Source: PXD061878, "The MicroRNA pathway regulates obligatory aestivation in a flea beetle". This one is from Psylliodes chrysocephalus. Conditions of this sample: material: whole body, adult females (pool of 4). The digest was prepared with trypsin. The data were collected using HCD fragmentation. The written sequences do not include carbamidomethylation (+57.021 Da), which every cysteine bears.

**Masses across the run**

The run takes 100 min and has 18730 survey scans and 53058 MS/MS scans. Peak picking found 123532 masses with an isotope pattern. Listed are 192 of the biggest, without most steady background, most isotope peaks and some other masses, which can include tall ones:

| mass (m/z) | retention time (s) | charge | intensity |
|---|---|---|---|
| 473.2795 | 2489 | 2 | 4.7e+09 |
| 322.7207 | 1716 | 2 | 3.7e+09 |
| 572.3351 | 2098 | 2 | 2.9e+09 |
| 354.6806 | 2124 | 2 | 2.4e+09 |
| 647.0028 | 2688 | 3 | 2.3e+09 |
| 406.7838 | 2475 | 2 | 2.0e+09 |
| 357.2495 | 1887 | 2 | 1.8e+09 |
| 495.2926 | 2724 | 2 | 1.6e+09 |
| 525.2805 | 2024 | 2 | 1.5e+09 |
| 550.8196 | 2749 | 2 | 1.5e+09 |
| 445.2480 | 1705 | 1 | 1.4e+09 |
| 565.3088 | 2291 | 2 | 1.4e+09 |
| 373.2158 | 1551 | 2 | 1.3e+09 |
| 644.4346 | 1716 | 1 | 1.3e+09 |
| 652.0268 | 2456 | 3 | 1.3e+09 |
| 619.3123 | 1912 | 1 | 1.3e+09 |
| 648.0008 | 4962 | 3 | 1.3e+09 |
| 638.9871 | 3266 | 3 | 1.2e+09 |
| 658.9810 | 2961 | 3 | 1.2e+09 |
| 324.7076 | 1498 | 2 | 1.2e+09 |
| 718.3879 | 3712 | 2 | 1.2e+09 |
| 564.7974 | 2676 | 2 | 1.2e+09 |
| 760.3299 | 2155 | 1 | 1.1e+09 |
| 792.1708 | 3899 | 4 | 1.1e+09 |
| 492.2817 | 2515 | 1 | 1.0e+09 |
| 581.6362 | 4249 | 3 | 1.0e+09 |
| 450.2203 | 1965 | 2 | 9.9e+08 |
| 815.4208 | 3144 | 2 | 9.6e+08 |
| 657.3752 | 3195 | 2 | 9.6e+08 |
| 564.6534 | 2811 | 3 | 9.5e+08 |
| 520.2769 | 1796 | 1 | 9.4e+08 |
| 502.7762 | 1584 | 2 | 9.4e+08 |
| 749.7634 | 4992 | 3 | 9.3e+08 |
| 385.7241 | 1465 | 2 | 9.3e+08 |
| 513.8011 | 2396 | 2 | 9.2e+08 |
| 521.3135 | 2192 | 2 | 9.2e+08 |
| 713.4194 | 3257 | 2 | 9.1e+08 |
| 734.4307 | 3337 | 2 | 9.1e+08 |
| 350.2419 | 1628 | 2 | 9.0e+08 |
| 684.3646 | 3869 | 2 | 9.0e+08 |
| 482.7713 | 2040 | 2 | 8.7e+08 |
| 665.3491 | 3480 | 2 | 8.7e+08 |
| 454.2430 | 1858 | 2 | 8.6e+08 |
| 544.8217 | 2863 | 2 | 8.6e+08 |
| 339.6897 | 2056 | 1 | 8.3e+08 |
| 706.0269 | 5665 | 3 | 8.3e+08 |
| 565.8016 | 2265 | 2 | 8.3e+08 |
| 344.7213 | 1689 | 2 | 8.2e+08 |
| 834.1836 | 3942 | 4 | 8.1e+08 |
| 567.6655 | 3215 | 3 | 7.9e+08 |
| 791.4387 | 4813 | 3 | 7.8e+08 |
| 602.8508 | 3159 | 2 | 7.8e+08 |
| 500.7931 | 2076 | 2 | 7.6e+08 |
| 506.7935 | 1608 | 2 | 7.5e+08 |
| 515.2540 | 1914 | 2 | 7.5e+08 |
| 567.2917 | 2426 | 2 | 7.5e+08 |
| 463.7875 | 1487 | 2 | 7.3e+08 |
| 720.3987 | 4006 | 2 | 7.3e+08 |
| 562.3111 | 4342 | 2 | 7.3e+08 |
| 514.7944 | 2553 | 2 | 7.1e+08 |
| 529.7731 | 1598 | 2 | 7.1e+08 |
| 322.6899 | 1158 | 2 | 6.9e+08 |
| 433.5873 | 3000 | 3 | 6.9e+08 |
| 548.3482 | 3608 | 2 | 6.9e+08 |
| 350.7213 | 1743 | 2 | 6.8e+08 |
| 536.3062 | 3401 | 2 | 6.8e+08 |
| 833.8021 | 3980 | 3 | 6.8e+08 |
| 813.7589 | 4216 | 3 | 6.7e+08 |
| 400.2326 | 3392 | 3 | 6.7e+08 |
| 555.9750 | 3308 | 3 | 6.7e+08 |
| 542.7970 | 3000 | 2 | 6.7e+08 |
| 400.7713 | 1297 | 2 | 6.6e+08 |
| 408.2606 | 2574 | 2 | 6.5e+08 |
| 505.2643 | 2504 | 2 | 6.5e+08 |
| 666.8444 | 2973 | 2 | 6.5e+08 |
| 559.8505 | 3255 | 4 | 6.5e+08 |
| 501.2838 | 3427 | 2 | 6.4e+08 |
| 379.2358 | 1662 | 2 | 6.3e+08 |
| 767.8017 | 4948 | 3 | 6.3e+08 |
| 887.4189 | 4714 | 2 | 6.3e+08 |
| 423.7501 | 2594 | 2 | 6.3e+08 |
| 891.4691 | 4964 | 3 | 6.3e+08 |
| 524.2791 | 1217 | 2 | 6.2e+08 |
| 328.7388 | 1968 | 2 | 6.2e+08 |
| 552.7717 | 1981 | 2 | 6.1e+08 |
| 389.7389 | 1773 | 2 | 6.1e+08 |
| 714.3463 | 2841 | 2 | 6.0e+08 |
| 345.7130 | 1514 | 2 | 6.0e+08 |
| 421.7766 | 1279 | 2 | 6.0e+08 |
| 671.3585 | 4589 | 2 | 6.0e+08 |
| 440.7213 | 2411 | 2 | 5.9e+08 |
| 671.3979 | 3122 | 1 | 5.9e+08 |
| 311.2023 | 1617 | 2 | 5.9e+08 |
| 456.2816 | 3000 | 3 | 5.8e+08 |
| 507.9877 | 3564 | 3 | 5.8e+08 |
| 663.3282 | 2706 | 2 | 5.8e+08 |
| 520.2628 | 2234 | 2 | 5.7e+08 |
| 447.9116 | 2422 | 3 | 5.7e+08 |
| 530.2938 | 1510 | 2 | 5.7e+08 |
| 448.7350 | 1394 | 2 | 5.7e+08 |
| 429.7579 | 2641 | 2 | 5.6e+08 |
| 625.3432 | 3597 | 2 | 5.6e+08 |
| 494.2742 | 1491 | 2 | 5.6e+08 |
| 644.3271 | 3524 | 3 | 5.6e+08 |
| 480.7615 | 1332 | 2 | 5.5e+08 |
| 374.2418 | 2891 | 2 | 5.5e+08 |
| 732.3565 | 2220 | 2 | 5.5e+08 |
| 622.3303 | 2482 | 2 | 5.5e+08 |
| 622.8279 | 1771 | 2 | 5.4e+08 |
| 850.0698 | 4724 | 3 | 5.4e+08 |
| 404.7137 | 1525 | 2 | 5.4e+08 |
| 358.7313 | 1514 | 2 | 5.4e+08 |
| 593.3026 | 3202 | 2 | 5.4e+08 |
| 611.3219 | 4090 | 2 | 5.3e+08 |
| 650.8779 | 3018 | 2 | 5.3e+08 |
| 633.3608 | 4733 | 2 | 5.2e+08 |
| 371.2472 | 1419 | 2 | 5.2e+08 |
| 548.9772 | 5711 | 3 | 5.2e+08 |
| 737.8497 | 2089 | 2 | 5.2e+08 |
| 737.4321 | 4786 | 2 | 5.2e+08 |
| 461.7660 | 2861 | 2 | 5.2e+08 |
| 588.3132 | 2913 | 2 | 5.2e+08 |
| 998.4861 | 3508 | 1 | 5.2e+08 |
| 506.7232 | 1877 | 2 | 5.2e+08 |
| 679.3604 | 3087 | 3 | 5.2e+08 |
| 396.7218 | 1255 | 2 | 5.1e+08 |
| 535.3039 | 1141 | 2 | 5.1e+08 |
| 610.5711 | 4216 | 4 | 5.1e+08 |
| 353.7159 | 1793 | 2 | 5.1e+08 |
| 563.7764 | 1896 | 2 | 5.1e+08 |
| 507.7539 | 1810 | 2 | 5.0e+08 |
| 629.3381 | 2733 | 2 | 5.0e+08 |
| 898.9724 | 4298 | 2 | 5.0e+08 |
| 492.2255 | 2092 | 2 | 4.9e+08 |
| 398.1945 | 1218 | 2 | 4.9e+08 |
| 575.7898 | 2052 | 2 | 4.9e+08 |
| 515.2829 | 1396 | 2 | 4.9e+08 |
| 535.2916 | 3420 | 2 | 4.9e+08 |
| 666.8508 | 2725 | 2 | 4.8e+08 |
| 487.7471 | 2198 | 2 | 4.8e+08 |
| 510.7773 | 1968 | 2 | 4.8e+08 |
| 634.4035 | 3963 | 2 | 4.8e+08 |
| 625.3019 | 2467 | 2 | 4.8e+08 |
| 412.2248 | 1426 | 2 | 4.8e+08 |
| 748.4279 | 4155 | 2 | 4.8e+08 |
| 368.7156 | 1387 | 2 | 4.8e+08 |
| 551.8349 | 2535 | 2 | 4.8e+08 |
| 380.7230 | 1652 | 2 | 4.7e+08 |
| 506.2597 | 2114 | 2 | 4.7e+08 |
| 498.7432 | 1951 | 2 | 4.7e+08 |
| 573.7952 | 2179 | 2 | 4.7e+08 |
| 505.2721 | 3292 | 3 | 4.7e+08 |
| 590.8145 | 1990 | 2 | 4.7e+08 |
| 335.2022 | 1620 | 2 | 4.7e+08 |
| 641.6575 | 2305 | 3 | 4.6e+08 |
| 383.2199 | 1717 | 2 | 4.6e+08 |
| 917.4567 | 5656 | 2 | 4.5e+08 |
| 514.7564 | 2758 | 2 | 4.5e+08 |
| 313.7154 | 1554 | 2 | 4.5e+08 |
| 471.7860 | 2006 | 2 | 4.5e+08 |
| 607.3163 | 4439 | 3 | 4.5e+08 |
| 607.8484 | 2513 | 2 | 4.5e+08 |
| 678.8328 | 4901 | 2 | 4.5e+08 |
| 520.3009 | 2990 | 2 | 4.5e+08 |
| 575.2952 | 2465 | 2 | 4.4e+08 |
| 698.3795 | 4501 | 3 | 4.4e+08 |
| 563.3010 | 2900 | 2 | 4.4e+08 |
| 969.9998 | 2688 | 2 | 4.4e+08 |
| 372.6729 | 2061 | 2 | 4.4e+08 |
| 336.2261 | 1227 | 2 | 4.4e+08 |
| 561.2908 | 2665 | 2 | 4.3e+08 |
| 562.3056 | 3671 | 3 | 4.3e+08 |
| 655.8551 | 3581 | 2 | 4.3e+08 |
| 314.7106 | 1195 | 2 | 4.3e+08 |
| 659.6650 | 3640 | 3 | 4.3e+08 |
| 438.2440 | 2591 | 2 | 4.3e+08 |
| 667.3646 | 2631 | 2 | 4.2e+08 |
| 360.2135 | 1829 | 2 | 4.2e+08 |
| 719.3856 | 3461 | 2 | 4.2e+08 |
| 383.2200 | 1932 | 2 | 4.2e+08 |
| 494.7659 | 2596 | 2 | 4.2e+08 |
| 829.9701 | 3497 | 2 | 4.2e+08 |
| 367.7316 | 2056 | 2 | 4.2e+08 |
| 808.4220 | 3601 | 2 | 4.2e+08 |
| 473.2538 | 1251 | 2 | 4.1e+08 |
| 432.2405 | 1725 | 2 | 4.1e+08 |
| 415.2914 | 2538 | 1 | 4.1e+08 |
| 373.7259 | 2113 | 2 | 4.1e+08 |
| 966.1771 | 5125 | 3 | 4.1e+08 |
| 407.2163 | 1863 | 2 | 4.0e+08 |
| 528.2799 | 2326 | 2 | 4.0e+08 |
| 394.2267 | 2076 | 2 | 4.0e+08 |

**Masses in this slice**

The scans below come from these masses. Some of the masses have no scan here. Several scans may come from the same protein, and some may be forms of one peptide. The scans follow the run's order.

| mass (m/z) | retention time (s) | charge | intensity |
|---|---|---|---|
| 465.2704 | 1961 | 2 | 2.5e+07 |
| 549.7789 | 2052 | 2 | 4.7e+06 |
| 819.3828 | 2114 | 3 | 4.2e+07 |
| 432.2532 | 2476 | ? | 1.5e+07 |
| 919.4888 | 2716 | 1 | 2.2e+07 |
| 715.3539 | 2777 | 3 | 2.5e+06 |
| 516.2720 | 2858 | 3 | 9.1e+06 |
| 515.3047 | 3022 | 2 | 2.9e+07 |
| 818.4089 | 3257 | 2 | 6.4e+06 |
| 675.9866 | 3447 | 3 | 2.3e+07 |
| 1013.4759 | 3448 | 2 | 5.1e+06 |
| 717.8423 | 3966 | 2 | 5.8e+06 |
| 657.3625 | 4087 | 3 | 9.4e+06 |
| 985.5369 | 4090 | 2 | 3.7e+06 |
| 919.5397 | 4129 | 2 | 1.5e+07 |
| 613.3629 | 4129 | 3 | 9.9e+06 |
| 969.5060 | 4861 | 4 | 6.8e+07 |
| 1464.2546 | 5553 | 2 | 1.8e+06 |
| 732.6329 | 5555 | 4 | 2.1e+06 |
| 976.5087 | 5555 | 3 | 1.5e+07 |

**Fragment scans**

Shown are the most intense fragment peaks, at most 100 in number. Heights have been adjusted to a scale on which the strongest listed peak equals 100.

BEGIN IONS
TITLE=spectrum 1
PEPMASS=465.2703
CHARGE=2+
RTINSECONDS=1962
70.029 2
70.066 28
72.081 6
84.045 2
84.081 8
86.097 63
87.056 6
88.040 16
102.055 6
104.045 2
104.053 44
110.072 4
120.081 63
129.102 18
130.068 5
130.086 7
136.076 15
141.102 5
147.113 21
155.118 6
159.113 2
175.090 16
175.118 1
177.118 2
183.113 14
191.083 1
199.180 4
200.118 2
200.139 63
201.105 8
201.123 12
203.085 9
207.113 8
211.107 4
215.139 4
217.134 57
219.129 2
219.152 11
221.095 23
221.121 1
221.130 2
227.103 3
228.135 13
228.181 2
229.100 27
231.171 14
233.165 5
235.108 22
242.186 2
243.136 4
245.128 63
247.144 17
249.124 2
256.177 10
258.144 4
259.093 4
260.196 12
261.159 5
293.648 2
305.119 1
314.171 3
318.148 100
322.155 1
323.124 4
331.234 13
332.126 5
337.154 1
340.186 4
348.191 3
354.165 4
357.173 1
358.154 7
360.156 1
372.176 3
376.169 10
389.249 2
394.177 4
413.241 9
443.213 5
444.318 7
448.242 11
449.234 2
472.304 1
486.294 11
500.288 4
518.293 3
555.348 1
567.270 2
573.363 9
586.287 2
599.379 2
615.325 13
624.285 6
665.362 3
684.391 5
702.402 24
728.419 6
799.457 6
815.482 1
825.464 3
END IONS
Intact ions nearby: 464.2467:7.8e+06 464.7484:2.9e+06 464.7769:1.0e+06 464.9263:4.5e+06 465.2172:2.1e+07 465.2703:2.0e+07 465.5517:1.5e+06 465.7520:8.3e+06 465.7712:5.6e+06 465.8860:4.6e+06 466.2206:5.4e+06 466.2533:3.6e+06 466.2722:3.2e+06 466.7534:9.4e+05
First choice: NLEEIALK
Confidence: 0.99
Runners-up: none
From: Adenosine kinase (PSYICH_LOCUS13323, A0A9P0GJP3)
Marked peaks: y1 = 147.113; y2 = 260.196; y3 = 331.234; y4 = 444.318; y5 = 573.363; y6 = 702.402; y7 = 815.482; b2 = 228.135; b3 = 357.173; y1-H2O = 129.102; y1-NH3 = 130.086; y2-H2O = 242.186; y5-H2O = 555.348; y6-H2O = 684.391; b2-NH3 = 211.107; a1 = 87.056; a2 = 200.139; int EIA = 314.171; int LEE-H2O = 354.165; int LEE = 372.176; int EEIA = 443.213; imm. E-H2O = 84.045; imm. K-NH3 = 84.081; imm. L/I = 86.097; imm. E = 102.055
Apparently also in the isolation window: MAELPEIK, 2+, precursor 465.75. Ions: b2 = 203.085; b3 = 332.126; y4 = 486.294; y5 = 599.379; y6 = 728.419; y7 = 799.457

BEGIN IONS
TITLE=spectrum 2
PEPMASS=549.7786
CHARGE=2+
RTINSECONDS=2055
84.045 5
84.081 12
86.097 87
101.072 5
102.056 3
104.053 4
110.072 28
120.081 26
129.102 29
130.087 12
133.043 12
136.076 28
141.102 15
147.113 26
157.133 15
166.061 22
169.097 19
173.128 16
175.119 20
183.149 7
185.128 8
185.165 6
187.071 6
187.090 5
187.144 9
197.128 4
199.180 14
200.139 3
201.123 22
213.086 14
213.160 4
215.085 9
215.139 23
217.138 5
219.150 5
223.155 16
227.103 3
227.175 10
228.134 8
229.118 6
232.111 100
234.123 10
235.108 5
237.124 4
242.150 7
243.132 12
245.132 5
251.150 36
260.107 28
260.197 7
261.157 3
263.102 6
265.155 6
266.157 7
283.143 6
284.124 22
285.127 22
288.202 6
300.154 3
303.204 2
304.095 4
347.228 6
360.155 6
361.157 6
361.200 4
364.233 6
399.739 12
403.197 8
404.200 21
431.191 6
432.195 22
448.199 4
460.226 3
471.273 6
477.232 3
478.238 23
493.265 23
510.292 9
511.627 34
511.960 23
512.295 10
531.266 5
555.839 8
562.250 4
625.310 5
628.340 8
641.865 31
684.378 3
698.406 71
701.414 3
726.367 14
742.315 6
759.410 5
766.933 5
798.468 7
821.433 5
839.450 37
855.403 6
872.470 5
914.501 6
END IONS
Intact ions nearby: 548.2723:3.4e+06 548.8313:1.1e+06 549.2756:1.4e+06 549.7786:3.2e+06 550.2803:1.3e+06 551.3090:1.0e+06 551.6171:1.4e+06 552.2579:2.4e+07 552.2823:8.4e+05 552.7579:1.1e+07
First choice: CVLTDYSIK
Confidence: 0.99
Runners-up: none
From: Lipocalin/cytosolic fatty-acid binding domain-containing protein (PSYICH_LOCUS929, A0A9P0G7B1)
Marked peaks: y1 = 147.113; y2 = 260.197; y3 = 347.228; y4 = 510.292; y6 = 726.367; y7 = 839.450; b2 = 260.107; y1-H2O = 129.102; y1-NH3 = 130.087; y4-NH3 = 493.265; y7-H2O = 821.433; a1 = 133.043; a2 = 232.111; imm. K-NH3 = 84.081; imm. L/I = 86.097; imm. Y = 136.076

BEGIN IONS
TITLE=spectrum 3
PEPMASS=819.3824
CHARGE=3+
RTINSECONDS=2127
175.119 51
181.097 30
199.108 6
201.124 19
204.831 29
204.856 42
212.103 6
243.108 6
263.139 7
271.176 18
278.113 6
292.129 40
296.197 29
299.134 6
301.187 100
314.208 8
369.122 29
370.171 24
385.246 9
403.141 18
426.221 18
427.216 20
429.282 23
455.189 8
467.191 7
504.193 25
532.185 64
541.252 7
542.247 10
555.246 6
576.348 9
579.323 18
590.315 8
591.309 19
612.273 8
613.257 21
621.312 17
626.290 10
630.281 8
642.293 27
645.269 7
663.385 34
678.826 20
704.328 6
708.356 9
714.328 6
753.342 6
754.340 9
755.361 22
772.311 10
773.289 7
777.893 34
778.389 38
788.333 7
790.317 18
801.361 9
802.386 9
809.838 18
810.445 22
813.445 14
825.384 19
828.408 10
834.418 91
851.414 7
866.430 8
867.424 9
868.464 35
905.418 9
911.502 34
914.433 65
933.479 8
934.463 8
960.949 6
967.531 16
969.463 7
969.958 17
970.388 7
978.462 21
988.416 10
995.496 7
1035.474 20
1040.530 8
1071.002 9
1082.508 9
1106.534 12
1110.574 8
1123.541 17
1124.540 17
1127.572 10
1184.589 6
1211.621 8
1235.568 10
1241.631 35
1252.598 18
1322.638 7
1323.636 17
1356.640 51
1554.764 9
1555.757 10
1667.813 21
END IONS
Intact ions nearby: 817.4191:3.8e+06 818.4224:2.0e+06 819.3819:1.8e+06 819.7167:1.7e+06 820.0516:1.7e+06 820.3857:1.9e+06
First choice: YQYN(deam)ETTPTGTCAVLITDHNR as its M+1 isotope
Confidence: 0.50
Runners-up: YQYNETTPTGTCAVLITDHNR as its M+2 isotope 0.35
A deamidated peptide is hard to tell from a heavier isotope of the unmodified one.
From: Adenosine kinase (PSYICH_LOCUS13323, A0A9P0GJP3)
Marked peaks (best match): y1 = 175.119; y3 = 426.221; y4 = 541.252; y5 = 642.293; y7 = 868.464; y8 = 967.531; y12(2+) = 678.826; y14 = 1554.764; y14(2+) = 777.893; y15(2+) = 828.408; y19(2+) = 1082.508; b2 = 292.129; b3 = 455.189; y17-H2O(2+) = 934.463; y14(2+)+i = 778.389; y14+i = 1555.757

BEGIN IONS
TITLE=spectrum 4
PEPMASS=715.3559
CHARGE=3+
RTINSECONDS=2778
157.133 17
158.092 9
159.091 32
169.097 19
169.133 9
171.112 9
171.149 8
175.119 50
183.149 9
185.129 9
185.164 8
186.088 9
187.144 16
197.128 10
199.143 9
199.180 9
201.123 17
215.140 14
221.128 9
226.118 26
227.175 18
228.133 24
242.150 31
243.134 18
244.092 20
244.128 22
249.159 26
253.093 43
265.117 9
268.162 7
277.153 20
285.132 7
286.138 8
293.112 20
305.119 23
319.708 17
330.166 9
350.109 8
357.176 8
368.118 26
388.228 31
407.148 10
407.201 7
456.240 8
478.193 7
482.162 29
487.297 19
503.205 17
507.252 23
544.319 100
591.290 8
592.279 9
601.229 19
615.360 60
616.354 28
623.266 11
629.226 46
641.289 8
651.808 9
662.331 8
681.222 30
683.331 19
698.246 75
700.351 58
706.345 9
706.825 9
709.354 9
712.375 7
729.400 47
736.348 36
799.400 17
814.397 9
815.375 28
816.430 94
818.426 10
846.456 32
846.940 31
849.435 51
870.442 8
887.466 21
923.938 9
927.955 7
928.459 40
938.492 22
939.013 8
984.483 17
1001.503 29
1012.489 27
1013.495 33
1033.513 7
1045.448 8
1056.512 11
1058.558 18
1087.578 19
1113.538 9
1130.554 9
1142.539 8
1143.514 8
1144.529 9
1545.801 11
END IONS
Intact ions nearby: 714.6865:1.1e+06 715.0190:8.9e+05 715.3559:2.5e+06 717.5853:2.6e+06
First choice: DKYSEILYENASNAGVNVR as its M+2 isotope
Confidence: 0.99
Runners-up: none
From: Adenosine kinase (PSYICH_LOCUS13323, A0A9P0GJP3)
Marked peaks: y1 = 175.119; y3 = 388.228; y4 = 487.297; y5 = 544.319; y6 = 615.360; y7 = 729.400; y8 = 816.430; y9 = 887.466; y10 = 1001.503; y11 = 1130.554; b2 = 244.128; b5 = 623.266; b6 = 736.348; b7 = 849.435; b8 = 1012.489; y1-NH3 = 158.092; y7-NH3 = 712.375; y8-NH3 = 799.400; y9-NH3 = 870.442; y11-NH3 = 1113.538; b2-H2O = 226.118; int AGV = 228.133; int SEI = 330.166; int YENA = 478.193; b8+i = 1013.495

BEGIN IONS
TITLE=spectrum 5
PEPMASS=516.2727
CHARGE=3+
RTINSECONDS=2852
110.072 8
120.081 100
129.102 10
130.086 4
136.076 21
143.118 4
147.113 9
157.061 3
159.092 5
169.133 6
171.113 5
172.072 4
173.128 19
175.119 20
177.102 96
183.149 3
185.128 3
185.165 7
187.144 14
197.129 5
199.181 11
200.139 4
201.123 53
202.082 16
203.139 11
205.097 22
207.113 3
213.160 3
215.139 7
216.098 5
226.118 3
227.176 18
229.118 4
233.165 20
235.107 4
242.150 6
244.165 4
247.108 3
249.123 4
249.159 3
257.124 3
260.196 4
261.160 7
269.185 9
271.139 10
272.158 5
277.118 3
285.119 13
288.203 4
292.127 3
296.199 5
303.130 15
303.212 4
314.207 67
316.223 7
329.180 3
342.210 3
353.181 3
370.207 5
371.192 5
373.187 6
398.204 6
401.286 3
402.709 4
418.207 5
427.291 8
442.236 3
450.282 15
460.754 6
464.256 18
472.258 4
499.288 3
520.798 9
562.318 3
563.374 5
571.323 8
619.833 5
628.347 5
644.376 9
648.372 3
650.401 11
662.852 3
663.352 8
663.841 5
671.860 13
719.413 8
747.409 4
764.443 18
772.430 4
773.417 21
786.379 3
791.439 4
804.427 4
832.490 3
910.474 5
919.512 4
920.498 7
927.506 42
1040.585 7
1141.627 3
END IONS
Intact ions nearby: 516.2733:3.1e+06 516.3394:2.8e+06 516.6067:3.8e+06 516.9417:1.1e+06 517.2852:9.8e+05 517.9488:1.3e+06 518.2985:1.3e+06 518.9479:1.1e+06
First choice: GFSNTIYNSIFKR
Confidence: 0.99
Runners-up: none
From: Complex III subunit 9 (PSYICH_LOCUS9784, A0A9P0D172)
Marked peaks: y1 = 175.119; y2 = 303.212; y3 = 450.282; y5 = 650.401; y6 = 764.443; y7 = 927.506; y7(2+) = 464.256; y8 = 1040.585; y8(2+) = 520.798; y9 = 1141.627; y9(2+) = 571.323; y10(2+) = 628.347; y11(2+) = 671.860; b2 = 205.097; b3 = 292.127; y6-NH3 = 747.409; y7-NH3 = 910.474; y9-H2O(2+) = 562.318; y10-NH3(2+) = 619.833; y11-H2O(2+) = 662.852; y11-NH3(2+) = 663.352; a2 = 177.102; int SI-CO = 173.128; int TI-CO = 187.144; int TI-H2O = 197.129; int SI = 201.123; int SN = 202.082; int FS-CO = 207.113; int TI = 215.139; int NT = 216.098; int IF-CO = 233.165; int FS = 235.107; int IF = 261.160; int SNT-H2O = 285.119; int SNT = 303.130; int NTI = 329.180; imm. F = 120.081; imm. Y = 136.076

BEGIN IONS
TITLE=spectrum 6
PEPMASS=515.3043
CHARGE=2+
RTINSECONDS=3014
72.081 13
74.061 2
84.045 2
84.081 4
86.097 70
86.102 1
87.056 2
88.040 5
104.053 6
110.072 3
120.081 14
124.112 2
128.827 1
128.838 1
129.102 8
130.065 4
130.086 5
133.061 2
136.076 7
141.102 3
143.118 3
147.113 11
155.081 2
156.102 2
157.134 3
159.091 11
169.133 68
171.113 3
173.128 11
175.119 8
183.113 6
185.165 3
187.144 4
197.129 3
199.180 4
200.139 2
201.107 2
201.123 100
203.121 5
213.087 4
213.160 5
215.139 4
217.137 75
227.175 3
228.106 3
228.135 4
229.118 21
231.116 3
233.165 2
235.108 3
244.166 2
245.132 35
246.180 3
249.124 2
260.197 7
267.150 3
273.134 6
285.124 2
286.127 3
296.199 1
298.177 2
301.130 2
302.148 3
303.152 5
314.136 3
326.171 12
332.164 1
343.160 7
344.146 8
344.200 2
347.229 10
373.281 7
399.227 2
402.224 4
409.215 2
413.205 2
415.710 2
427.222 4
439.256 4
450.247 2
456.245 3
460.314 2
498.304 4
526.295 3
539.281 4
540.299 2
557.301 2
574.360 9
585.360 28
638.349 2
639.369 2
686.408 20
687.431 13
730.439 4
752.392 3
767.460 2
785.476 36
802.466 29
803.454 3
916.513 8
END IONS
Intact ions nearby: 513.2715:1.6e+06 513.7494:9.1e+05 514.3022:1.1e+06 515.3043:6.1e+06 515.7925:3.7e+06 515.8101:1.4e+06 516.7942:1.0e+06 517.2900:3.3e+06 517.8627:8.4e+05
First choice: LMVTPDILK
Confidence: 0.99
Runners-up: none
From: Lipocalin/cytosolic fatty-acid binding domain-containing protein (PSYICH_LOCUS929, A0A9P0G7B1)
Marked peaks: y1 = 147.113; y2 = 260.197; y3 = 373.281; y5 = 585.360; y6 = 686.408; y7 = 785.476; y8 = 916.513; b2 = 245.132; b3 = 344.200; y1-H2O = 129.102; y1-NH3 = 130.086; y7-H2O = 767.460; y8-NH3(2+) = 450.247; a2 = 217.137; int VTP = 298.177; int TPD = 314.136; int PDI = 326.171; int MVT = 332.164; int VTPD = 413.205; int TPDI = 427.222; int PDIL = 439.256; imm. V = 72.081; imm. T = 74.061; imm. K-NH3 = 84.081; imm. L/I = 86.097; imm. D = 88.040; imm. M = 104.053

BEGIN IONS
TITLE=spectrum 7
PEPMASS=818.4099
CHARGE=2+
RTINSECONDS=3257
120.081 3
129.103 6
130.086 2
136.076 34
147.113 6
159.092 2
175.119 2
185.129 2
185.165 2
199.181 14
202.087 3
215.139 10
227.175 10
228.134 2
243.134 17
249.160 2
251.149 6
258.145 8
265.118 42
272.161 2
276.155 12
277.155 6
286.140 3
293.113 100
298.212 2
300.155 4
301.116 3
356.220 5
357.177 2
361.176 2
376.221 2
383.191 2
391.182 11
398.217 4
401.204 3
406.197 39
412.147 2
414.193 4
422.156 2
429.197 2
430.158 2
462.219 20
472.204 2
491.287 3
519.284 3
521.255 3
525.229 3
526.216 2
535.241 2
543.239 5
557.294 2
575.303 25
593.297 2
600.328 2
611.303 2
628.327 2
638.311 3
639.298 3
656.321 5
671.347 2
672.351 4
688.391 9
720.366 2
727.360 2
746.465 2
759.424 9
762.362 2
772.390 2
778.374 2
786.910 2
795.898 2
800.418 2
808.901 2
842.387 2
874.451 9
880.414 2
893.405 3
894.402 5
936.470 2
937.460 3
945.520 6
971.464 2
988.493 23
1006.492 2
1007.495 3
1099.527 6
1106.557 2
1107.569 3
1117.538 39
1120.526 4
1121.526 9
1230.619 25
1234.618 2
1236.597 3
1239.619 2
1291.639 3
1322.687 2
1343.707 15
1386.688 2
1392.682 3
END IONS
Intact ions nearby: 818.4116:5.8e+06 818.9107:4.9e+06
First choice: YELLENDAILADEK
Confidence: 0.99
Runners-up: none
From: Adenosine kinase (PSYICH_LOCUS13323, A0A9P0GJP3)
Marked peaks: y1 = 147.113; y2 = 276.155; y3 = 391.182; y4 = 462.219; y5 = 575.303; y6 = 688.391; y7 = 759.424; y8 = 874.451; y9 = 988.493; y10 = 1117.538; y11 = 1230.619; y12 = 1343.707; y12(2+) = 672.351; b2 = 293.113; b3 = 406.197; b4 = 519.284; b6 = 762.362; y1-H2O = 129.103; y1-NH3 = 130.086; y2-H2O = 258.145; y5-H2O = 557.294; y9-NH3 = 971.464; y10-H2O = 1099.527; a2 = 265.118; a4 = 491.287; int AI = 185.129; int LL-CO = 199.181; int EL-CO = 215.139; int LL = 227.175; int EL = 243.134; int AIL = 298.212; int DAI = 300.155; int NDA = 301.116; int ELL = 356.220; int LEN = 357.177; int LADE = 429.197; int ENDA = 430.158; int LEND = 472.204; imm. Y = 136.076

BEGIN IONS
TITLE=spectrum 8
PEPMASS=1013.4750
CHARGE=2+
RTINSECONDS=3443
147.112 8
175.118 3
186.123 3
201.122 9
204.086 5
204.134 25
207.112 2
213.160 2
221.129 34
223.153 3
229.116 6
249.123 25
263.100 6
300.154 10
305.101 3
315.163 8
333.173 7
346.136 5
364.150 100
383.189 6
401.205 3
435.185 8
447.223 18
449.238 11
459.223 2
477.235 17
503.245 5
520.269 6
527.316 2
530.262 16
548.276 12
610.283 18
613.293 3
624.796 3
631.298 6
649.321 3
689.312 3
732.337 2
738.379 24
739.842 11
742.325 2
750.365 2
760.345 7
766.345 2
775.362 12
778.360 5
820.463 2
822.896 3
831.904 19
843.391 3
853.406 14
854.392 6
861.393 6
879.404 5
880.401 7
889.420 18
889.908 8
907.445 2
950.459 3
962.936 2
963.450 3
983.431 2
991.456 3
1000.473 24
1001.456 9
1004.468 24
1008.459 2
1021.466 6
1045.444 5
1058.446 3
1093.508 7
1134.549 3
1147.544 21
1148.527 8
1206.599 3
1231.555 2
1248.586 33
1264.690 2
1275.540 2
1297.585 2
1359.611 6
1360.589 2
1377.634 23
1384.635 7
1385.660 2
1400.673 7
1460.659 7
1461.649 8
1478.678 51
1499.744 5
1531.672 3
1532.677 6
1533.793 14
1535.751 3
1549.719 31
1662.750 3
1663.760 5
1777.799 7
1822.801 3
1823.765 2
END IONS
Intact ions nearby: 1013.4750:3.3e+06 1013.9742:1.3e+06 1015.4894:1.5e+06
First choice: TFDLATETFFDKYNEGK
Confidence: 0.99
Runners-up: none
From: Complex III subunit 9 (PSYICH_LOCUS9784, A0A9P0D172)
Marked peaks: y1 = 147.112; y2 = 204.134; y3 = 333.173; y4 = 447.223; y5 = 610.283; y6 = 738.379; y7 = 853.406; y8 = 1000.473; y9 = 1147.544; y10 = 1248.586; y10(2+) = 624.796; y11 = 1377.634; y11(2+) = 689.312; y12 = 1478.678; y12(2+) = 739.842; y13 = 1549.719; y13(2+) = 775.362; y14(2+) = 831.904; y15(2+) = 889.420; b2 = 249.123; b3 = 364.150; b4 = 477.235; b5 = 548.276; b6 = 649.321; b7 = 778.360; b8 = 879.404; b15 = 1822.801; y2-H2O = 186.123; y3-H2O = 315.163; y10-NH3 = 1231.555; y11-H2O = 1359.611; y11-NH3 = 1360.589; y12-H2O = 1460.659; y12-NH3 = 1461.649; y13-NH3 = 1532.677; y14-H2O(2+) = 822.896; y15-H2O(2+) = 880.401; b3-H2O = 346.136; b4-H2O = 459.223; b5-H2O = 530.262; b7-H2O = 760.345; b8-H2O = 861.393; b9-H2O = 1008.459; a2 = 221.129; a4 = 449.238; a7 = 750.365; precursor-H2O(2+) = 1004.468; int DL-CO = 201.122; int DL = 229.116; int FD = 263.100; int DLA = 300.154; int DLAT = 401.205

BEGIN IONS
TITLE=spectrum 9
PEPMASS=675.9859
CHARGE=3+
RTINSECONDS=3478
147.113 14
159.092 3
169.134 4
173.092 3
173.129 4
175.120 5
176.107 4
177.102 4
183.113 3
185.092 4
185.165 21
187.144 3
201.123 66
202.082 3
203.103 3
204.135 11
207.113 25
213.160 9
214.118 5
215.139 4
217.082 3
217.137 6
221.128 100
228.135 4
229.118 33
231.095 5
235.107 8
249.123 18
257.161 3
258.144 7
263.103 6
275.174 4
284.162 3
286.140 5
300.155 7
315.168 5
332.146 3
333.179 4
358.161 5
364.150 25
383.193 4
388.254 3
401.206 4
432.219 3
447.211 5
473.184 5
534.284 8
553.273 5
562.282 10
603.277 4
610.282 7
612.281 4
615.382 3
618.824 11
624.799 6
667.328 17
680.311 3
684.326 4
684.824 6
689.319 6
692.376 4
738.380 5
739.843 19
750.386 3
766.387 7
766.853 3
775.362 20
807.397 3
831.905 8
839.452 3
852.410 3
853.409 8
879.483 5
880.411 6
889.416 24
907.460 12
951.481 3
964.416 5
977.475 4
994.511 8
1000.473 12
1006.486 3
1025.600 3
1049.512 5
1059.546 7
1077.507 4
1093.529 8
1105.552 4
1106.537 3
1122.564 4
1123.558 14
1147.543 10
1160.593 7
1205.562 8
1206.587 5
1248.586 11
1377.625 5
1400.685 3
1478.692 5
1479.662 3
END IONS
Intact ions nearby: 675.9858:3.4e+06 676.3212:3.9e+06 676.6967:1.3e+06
The same neutral mass as scan 8, in a different charge state. The peaks in common include scan 8's y10(2+), y11, y11(2+), y12, y12(2+), y13(2+), y14(2+) and y15(2+).
First choice: TFDLATETFFDKYNEGK
Confidence: 0.99
Runners-up: none
From: Complex III subunit 9 (PSYICH_LOCUS9784, A0A9P0D172)
Marked peaks: y1 = 147.113; y2 = 204.135; y3 = 333.179; y5 = 610.282; y6 = 738.380; y7 = 853.409; y8 = 1000.473; y9 = 1147.543; y10 = 1248.586; y10(2+) = 624.799; y11 = 1377.625; y11(2+) = 689.319; y12 = 1478.692; y12(2+) = 739.843; y13(2+) = 775.362; y14(2+) = 831.905; y15(2+) = 889.416; b2 = 249.123; b3 = 364.150; y3-H2O = 315.168; y11-H2O(2+) = 680.311; y13-NH3(2+) = 766.853; y15-H2O(2+) = 880.411; a2 = 221.128; int AT = 173.092; int DL-CO = 201.123; int DL = 229.118; int FD-CO = 235.107; int FD = 263.103; int DLA = 300.155; int TET = 332.146; int DLAT = 401.206

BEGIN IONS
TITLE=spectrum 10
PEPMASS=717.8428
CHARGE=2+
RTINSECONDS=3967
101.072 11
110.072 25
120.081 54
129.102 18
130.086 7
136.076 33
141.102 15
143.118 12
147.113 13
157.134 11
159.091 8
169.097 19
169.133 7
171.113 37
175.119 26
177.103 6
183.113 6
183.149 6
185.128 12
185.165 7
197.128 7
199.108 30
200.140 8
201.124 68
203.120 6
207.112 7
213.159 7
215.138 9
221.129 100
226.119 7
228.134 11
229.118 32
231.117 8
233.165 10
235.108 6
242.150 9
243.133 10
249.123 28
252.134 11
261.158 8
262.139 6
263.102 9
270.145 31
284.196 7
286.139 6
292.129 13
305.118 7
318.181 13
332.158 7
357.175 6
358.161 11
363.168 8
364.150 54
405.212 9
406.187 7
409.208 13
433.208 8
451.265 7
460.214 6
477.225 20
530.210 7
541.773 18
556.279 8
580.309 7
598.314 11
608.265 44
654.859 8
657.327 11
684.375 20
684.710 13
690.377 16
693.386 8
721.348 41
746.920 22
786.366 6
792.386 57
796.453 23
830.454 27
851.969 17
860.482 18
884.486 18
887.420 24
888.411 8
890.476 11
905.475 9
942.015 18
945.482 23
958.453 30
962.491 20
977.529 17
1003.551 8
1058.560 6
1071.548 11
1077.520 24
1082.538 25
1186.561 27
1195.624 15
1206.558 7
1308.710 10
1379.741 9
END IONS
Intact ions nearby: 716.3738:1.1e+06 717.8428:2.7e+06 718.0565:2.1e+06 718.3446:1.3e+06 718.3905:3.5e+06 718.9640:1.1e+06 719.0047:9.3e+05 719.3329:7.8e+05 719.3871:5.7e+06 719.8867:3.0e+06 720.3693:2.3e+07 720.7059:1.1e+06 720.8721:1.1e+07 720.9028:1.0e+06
Relative to scan 8, the neutral mass is about 591.26 Da lighter. Shared peaks include scan 8's b2, b3 and y1. Moved by the same mass: that scan's y7 to 262.139 (y2 here), y8 to 409.208 (y3 here), y9 to 556.279 (y4 here), y10 to 657.327 (y5 here), y11 to 786.366 (y6 here).
First choice: TFDLATETFFDK
Confidence: 0.99
Runners-up: none
From: Complex III subunit 9 (PSYICH_LOCUS9784, A0A9P0D172)
Marked peaks: y1 = 147.113; y2 = 262.139; y3 = 409.208; y4 = 556.279; y5 = 657.327; y6 = 786.366; y7 = 887.420; y8 = 958.453; y9 = 1071.548; y10 = 1186.561; b2 = 249.123; b3 = 364.150; y1-H2O = 129.102; y1-NH3 = 130.086; a2 = 221.129; imm. F = 120.081
Apparently also in the isolation window: TPAYQVLALLHDHLEYIR, 3+, precursor 718.06. Ions: y1 = 175.119; b2 = 199.108; b3 = 270.145; b4 = 433.208; y3 = 451.265; y4 = 580.309; y6 = 830.454; y7 = 945.482; y8 = 1082.538; y9 = 1195.624; y10 = 1308.710; y11 = 1379.741

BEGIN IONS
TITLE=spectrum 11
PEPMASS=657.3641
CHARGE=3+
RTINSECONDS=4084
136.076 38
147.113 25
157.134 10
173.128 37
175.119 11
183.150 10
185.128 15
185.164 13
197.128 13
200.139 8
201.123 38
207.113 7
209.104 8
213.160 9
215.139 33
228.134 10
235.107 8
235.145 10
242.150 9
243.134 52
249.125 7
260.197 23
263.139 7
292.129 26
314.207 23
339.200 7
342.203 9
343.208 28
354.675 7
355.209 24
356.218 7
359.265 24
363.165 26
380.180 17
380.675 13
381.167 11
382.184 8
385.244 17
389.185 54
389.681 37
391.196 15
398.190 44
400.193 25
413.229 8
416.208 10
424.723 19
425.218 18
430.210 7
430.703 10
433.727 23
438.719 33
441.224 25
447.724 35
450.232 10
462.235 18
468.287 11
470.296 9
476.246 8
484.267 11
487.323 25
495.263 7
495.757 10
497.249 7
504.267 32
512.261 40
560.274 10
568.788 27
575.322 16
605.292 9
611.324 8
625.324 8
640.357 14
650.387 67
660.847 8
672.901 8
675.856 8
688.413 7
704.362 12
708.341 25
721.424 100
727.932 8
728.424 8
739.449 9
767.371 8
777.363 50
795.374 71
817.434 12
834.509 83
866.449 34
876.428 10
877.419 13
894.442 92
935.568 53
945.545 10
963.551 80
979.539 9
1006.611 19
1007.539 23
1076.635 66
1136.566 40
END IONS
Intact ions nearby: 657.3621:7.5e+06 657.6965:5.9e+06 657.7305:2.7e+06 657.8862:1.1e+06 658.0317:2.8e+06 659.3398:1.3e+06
First choice: ERNPPNSVLEIAYQVLK
Confidence: 0.99
Runners-up: none
From: Lipocalin/cytosolic fatty-acid binding domain-containing protein (PSYICH_LOCUS929, A0A9P0G7B1)
Marked peaks: y1 = 147.113; y2 = 260.197; y3 = 359.265; y4 = 487.323; y5 = 650.387; y6 = 721.424; y7 = 834.509; y8 = 963.551; y9 = 1076.635; b3 = 400.193; b4 = 497.249; b4(2+) = 249.125; b6 = 708.341; b6(2+) = 354.675; b7 = 795.374; b7(2+) = 398.190; b8 = 894.442; b8(2+) = 447.724; b9(2+) = 504.267; b10 = 1136.566; b10(2+) = 568.788; b11(2+) = 625.324; b12(2+) = 660.847; y4-NH3 = 470.296; y8-H2O = 945.545; b3-H2O = 382.184; b7-H2O = 777.363; b7-H2O(2+) = 389.185; b7-NH3(2+) = 389.681; b8-H2O = 876.428; b8-NH3 = 877.419; b8-H2O(2+) = 438.719; b9-H2O(2+) = 495.263; b9-NH3(2+) = 495.757; b10-NH3(2+) = 560.274; a8 = 866.449; int IA-CO = 157.134; int IA = 185.128; int VL-CO = 185.164; int QV-CO = 200.139; int AY-CO = 207.113; int VL = 213.160; int LE-CO = 215.139; int QV = 228.134; int AY = 235.107; int LE = 243.134; int YQ = 292.129; int VLE = 342.203; int LEI = 356.218; int AYQ = 363.165; int YQV = 391.196; int AYQV = 462.235; int IAYQ = 476.246; imm. Y = 136.076

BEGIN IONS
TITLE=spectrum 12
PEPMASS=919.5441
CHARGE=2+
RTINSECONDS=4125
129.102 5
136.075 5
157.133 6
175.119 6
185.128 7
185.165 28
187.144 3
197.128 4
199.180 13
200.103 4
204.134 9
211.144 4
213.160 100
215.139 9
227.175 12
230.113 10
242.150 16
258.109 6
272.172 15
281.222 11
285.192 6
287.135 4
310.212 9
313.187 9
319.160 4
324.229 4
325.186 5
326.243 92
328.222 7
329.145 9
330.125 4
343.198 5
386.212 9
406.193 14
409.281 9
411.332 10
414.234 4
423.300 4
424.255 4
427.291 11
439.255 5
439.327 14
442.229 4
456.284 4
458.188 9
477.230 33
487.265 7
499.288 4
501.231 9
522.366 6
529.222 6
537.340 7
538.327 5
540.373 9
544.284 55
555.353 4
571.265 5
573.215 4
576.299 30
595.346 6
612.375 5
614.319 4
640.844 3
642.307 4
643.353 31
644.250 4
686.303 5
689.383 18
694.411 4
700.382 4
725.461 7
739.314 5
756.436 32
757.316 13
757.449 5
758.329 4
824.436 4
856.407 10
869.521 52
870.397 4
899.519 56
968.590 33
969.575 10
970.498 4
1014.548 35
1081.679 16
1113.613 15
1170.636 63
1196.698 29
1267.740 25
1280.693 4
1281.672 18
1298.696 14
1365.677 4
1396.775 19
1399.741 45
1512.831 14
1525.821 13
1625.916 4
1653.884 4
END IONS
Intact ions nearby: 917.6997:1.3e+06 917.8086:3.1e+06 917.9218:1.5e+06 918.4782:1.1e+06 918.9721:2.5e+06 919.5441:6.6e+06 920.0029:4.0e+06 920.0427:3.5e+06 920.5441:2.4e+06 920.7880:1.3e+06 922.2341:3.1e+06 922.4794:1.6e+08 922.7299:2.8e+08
First choice: IVIITQGVDPIIVASDGK
Confidence: 0.90
Runners-up: none
From: Adenosine kinase (PSYICH_LOCUS13323, A0A9P0GJP3)
Marked peaks: y2 = 204.134; y3 = 319.160; y4 = 406.193; y5 = 477.230; y6 = 576.299; y7 = 689.383; y9 = 899.519; y10 = 1014.548; y11 = 1113.613; y12 = 1170.636; y13 = 1298.696; y14 = 1399.741; y15 = 1512.831; y16 = 1625.916; b2 = 213.160; b3 = 326.243; b4 = 439.327; b5 = 540.373; b7 = 725.461; y1-H2O = 129.102; y13-H2O = 1280.693; y13-NH3 = 1281.672; y13-H2O(2+) = 640.844; b5-H2O = 522.366; a2 = 185.165; a4 = 411.332; int IT-CO = 187.144; int IT-H2O = 197.128; int II-CO = 199.180; int PI = 211.144; int IT = 215.139; int II = 227.175; int TQ = 230.113; int TQG = 287.135; int IIT-H2O = 310.212; int PII = 324.229; int ITQ-H2O = 325.186; int IIT = 328.222; int ITQ = 343.198; int PIIV = 423.300; int VIIT = 427.291; int DPII = 439.255; int IITQ = 456.284

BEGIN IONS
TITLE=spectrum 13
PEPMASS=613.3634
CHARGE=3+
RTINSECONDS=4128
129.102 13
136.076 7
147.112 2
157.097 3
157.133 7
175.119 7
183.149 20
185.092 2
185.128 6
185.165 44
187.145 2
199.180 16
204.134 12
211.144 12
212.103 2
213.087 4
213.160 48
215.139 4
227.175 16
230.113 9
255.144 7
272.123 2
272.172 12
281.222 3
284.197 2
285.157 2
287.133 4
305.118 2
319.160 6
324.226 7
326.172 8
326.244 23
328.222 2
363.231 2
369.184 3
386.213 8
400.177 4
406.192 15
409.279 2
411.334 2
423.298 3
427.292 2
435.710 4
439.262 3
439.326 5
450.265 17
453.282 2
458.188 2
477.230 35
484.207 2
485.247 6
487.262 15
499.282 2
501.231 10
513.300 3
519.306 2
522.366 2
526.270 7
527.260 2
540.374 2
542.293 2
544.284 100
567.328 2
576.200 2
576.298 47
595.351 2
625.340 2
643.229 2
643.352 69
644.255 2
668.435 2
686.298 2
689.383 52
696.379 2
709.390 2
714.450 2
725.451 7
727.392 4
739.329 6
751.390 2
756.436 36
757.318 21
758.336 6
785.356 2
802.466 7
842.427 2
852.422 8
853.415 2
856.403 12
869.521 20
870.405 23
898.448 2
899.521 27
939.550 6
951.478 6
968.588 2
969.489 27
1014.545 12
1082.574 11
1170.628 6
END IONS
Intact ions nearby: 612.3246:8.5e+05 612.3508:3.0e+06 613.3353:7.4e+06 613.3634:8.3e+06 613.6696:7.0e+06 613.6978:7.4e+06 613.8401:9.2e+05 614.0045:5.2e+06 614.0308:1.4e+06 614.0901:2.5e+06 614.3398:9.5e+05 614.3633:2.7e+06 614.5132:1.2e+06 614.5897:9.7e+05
Same neutral mass as scan 12, at another charge and at about the same time. Recurring here: scan 12's y3, y4, y5, y6, y7, y9, y10 and y12.
First choice: IVIITQGVDPIIVASDGK
Confidence: 0.90
Runners-up: none
From: Adenosine kinase (PSYICH_LOCUS13323, A0A9P0GJP3)
Marked peaks: y1 = 147.112; y2 = 204.134; y3 = 319.160; y4 = 406.192; y5 = 477.230; y6 = 576.298; y7 = 689.383; y8 = 802.466; y9 = 899.521; y9(2+) = 450.265; y10 = 1014.545; y12 = 1170.628; b2 = 213.160; b3 = 326.244; b4 = 439.326; b5 = 540.374; b6 = 668.435; b7 = 725.451; b9 = 939.550; y1-H2O = 129.102; y5-H2O(2+) = 230.113; b5-H2O = 522.366; a2 = 185.165; a4 = 411.334; int GVD = 272.123; int IVA = 284.197; int QGV = 285.157; int TQG = 287.133; int PII = 324.226; int DPI = 326.172; int IIT = 328.222; int PIIV = 423.298; int VIIT = 427.292

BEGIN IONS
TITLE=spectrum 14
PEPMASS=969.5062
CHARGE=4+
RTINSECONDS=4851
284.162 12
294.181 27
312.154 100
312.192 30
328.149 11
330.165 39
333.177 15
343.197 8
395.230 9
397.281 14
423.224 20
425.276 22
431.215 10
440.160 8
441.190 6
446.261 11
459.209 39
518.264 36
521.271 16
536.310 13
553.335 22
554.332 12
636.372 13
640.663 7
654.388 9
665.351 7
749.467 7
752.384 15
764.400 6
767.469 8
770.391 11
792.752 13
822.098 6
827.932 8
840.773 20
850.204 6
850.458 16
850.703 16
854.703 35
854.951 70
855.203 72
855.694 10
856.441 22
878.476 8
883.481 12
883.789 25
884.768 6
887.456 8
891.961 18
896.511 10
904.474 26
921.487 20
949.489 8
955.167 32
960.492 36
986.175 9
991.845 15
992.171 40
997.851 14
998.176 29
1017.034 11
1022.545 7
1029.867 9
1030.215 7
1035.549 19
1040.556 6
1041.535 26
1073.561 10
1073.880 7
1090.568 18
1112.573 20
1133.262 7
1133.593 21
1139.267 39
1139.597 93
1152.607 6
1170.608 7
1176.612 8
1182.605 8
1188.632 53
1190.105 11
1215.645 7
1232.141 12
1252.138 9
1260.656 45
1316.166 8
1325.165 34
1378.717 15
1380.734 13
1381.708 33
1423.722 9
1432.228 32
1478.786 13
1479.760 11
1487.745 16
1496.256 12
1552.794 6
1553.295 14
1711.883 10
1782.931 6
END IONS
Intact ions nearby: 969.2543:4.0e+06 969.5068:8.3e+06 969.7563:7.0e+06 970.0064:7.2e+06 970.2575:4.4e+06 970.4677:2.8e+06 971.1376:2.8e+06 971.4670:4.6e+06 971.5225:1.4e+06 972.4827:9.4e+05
First choice: no reliable match

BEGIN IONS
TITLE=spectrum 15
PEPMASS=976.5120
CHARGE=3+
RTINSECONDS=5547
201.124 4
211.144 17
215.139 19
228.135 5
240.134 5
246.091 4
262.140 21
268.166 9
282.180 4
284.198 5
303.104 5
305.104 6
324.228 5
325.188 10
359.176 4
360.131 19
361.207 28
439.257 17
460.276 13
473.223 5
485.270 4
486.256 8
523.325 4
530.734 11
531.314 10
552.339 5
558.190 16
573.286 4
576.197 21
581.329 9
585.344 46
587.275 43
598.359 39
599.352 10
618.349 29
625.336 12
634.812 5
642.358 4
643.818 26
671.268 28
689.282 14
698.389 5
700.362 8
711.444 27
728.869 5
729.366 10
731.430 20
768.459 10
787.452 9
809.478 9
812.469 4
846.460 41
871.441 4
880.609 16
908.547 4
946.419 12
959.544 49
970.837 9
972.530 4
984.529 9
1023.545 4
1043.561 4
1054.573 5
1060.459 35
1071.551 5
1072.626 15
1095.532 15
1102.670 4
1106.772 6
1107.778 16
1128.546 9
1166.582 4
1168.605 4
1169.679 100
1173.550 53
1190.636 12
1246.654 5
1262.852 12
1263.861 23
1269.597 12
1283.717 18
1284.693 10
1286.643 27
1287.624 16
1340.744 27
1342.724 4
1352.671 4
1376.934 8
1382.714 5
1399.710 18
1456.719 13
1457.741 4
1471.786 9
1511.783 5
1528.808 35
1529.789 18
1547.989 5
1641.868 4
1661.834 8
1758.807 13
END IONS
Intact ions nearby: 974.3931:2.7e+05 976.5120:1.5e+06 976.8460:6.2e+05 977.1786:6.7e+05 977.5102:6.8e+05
First choice: (ac)-MEGDTIKENLLIGMGNPLLDISAVVDK
Confidence: 0.99
Runners-up: none
From: Adenosine kinase (PSYICH_LOCUS13323, A0A9P0GJP3)
Marked peaks: y2 = 262.140; y3 = 361.207; y4 = 460.276; y5 = 531.314; y6 = 618.349; y7 = 731.430; y8 = 846.460; y9 = 959.544; y10 = 1072.626; y11 = 1169.679; y11(2+) = 585.344; y12 = 1283.717; y12(2+) = 642.358; y13 = 1340.744; y14 = 1471.786; y15 = 1528.808; y16 = 1641.868; y24(2+) = 1284.693; b2 = 303.104; b5 = 576.197; b6 = 689.282; b8 = 946.419; b9 = 1060.459; b9(2+) = 530.734; b10 = 1173.550; b10(2+) = 587.275; b11 = 1286.643; b11(2+) = 643.818; b12 = 1399.710; b12(2+) = 700.362; b13 = 1456.719; b13(2+) = 728.869; y15-NH3 = 1511.783; b5-H2O = 558.190; b6-H2O = 671.268; b11-NH3 = 1269.597; b11-H2O(2+) = 634.812; precursor-NH3(3+) = 970.837; int IS = 201.124; int PL = 211.144; int TI = 215.139; int NL = 228.135; int GMG = 246.091; int LIG = 284.198; int PLL = 324.228; int NPL = 325.188; int IGMG = 359.176; int GMGN = 360.131; int PLLD = 439.257; int IKEN = 485.270; int PLLDI = 552.339

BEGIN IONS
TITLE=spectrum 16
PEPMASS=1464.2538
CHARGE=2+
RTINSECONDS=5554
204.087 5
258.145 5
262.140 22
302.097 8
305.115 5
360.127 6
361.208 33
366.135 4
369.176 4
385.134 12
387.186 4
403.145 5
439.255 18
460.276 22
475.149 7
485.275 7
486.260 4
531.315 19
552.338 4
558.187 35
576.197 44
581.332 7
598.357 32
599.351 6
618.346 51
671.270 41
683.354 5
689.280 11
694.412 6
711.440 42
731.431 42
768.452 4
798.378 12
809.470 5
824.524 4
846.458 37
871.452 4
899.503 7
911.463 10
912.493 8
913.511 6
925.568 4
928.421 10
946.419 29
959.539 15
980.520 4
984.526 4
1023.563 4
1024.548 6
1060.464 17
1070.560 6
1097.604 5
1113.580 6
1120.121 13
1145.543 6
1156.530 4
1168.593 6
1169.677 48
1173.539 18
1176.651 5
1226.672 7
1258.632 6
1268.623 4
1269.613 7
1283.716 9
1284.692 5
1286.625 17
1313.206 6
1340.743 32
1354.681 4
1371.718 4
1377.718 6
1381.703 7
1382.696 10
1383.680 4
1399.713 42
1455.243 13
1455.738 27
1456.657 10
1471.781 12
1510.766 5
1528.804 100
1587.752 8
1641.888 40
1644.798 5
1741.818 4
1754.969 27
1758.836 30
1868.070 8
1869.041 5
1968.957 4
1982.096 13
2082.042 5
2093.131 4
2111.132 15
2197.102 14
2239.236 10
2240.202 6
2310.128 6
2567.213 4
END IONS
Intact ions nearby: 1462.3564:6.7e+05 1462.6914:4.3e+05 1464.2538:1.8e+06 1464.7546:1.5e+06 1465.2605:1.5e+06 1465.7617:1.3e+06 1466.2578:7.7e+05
Same neutral mass as scan 15, at another charge and at about the same time. The peaks in common include that scan's y9, y11, y12, y13, y14, y15, y16 and y24(2+).
First choice: (ac)-MEGDTIKENLLIGMGNPLLDISAVVDK
Confidence: 0.99
Runners-up: none
From: Adenosine kinase (PSYICH_LOCUS13323, A0A9P0GJP3)
Marked peaks: y2 = 262.140; y3 = 361.208; y4 = 460.276; y5 = 531.315; y6 = 618.346; y7 = 731.431; y8 = 846.458; y9 = 959.539; y11 = 1169.677; y12 = 1283.716; y13 = 1340.743; y14 = 1471.781; y15 = 1528.804; y16 = 1641.888; y17 = 1754.969; y18 = 1868.070; y19 = 1982.096; y20 = 2111.132; y21 = 2239.236; y21(2+) = 1120.121; y24(2+) = 1284.692; y25(2+) = 1313.206; b4 = 475.149; b5 = 576.197; b6 = 689.280; b8 = 946.419; b9 = 1060.464; b10 = 1173.539; b11 = 1286.625; b12 = 1399.713; b15 = 1644.798; b16 = 1758.836; b18 = 1968.957; b19 = 2082.042; b20 = 2197.102; y20-H2O = 2093.131; b5-H2O = 558.187; b6-H2O = 671.270; b10-NH3 = 1156.530; b11-H2O = 1268.623; b11-NH3 = 1269.613; b12-H2O = 1381.703; b12-NH3 = 1382.696; b16-NH3 = 1741.818; a10 = 1145.543; a11 = 1258.632; a12 = 1371.718; precursor-H2O(2+) = 1455.243; precursor-NH3(2+) = 1455.738; int KE = 258.145; int EGD = 302.097; int GDTI = 387.186; int EGDT = 403.145; int PLLD = 439.255; int IKEN = 485.275; int PLLDI = 552.338

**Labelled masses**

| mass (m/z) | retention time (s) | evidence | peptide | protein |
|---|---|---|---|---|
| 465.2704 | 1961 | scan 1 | NLEEIALK | Adenosine kinase (A0A9P0GJP3) |
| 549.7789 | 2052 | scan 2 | CVLTDYSIK | Lipocalin/cytosolic fatty-acid binding domain-containing protein (A0A9P0G7B1) |
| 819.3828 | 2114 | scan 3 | YQYN(deam)ETTPTGTCAVLITDHNR as its M+1 isotope (uncertain) | Adenosine kinase (A0A9P0GJP3) |
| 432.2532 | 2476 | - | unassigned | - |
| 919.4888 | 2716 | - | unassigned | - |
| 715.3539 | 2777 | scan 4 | DKYSEILYENASNAGVNVR as its M+2 isotope | Adenosine kinase (A0A9P0GJP3) |
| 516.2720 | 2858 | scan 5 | GFSNTIYNSIFKR | Complex III subunit 9 (A0A9P0D172) |
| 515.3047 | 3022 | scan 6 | LMVTPDILK | Lipocalin/cytosolic fatty-acid binding domain-containing protein (A0A9P0G7B1) |
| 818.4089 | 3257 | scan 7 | YELLENDAILADEK | Adenosine kinase (A0A9P0GJP3) |
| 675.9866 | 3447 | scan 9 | TFDLATETFFDKYNEGK | Complex III subunit 9 (A0A9P0D172) |
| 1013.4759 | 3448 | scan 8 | TFDLATETFFDKYNEGK | Complex III subunit 9 (A0A9P0D172) |
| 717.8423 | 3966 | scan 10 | TFDLATETFFDK | Complex III subunit 9 (A0A9P0D172) |
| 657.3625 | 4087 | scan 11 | ERNPPNSVLEIAYQVLK | Lipocalin/cytosolic fatty-acid binding domain-containing protein (A0A9P0G7B1) |
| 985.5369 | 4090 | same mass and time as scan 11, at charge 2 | ERNPPNSVLEIAYQVLK | Lipocalin/cytosolic fatty-acid binding domain-containing protein (A0A9P0G7B1) |
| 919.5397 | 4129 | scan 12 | IVIITQGVDPIIVASDGK | Adenosine kinase (A0A9P0GJP3) |
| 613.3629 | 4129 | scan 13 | IVIITQGVDPIIVASDGK | Adenosine kinase (A0A9P0GJP3) |
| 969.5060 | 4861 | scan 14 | unassigned | - |
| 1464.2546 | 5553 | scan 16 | (ac)-MEGDTIKENLLIGMGNPLLDISAVVDK | Adenosine kinase (A0A9P0GJP3) |
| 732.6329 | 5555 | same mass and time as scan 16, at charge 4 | (ac)-MEGDTIKENLLIGMGNPLLDISAVVDK | Adenosine kinase (A0A9P0GJP3) |
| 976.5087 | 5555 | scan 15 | (ac)-MEGDTIKENLLIGMGNPLLDISAVVDK | Adenosine kinase (A0A9P0GJP3) |

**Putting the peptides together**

- Scans 1, 3, 4, 7, 12, 13, 15 and 16: 6 peptides of Adenosine kinase (PSYICH_LOCUS13323, A0A9P0GJP3). These scans cover residues 1-27, 33-46, 94-133, 240-247 and 261-278 of its 346 residues.
- Scans 2, 6 and 11: 3 peptides of Lipocalin/cytosolic fatty-acid binding domain-containing protein (PSYICH_LOCUS929, A0A9P0G7B1). These scans cover residues 54-62, 97-105 and 144-160 of its 179 residues.
- Scans 5, 8, 9 and 10: 3 peptides of Complex III subunit 9 (PSYICH_LOCUS9784, A0A9P0D172). These scans cover residues 2-14 and 32-48 of its 58 residues.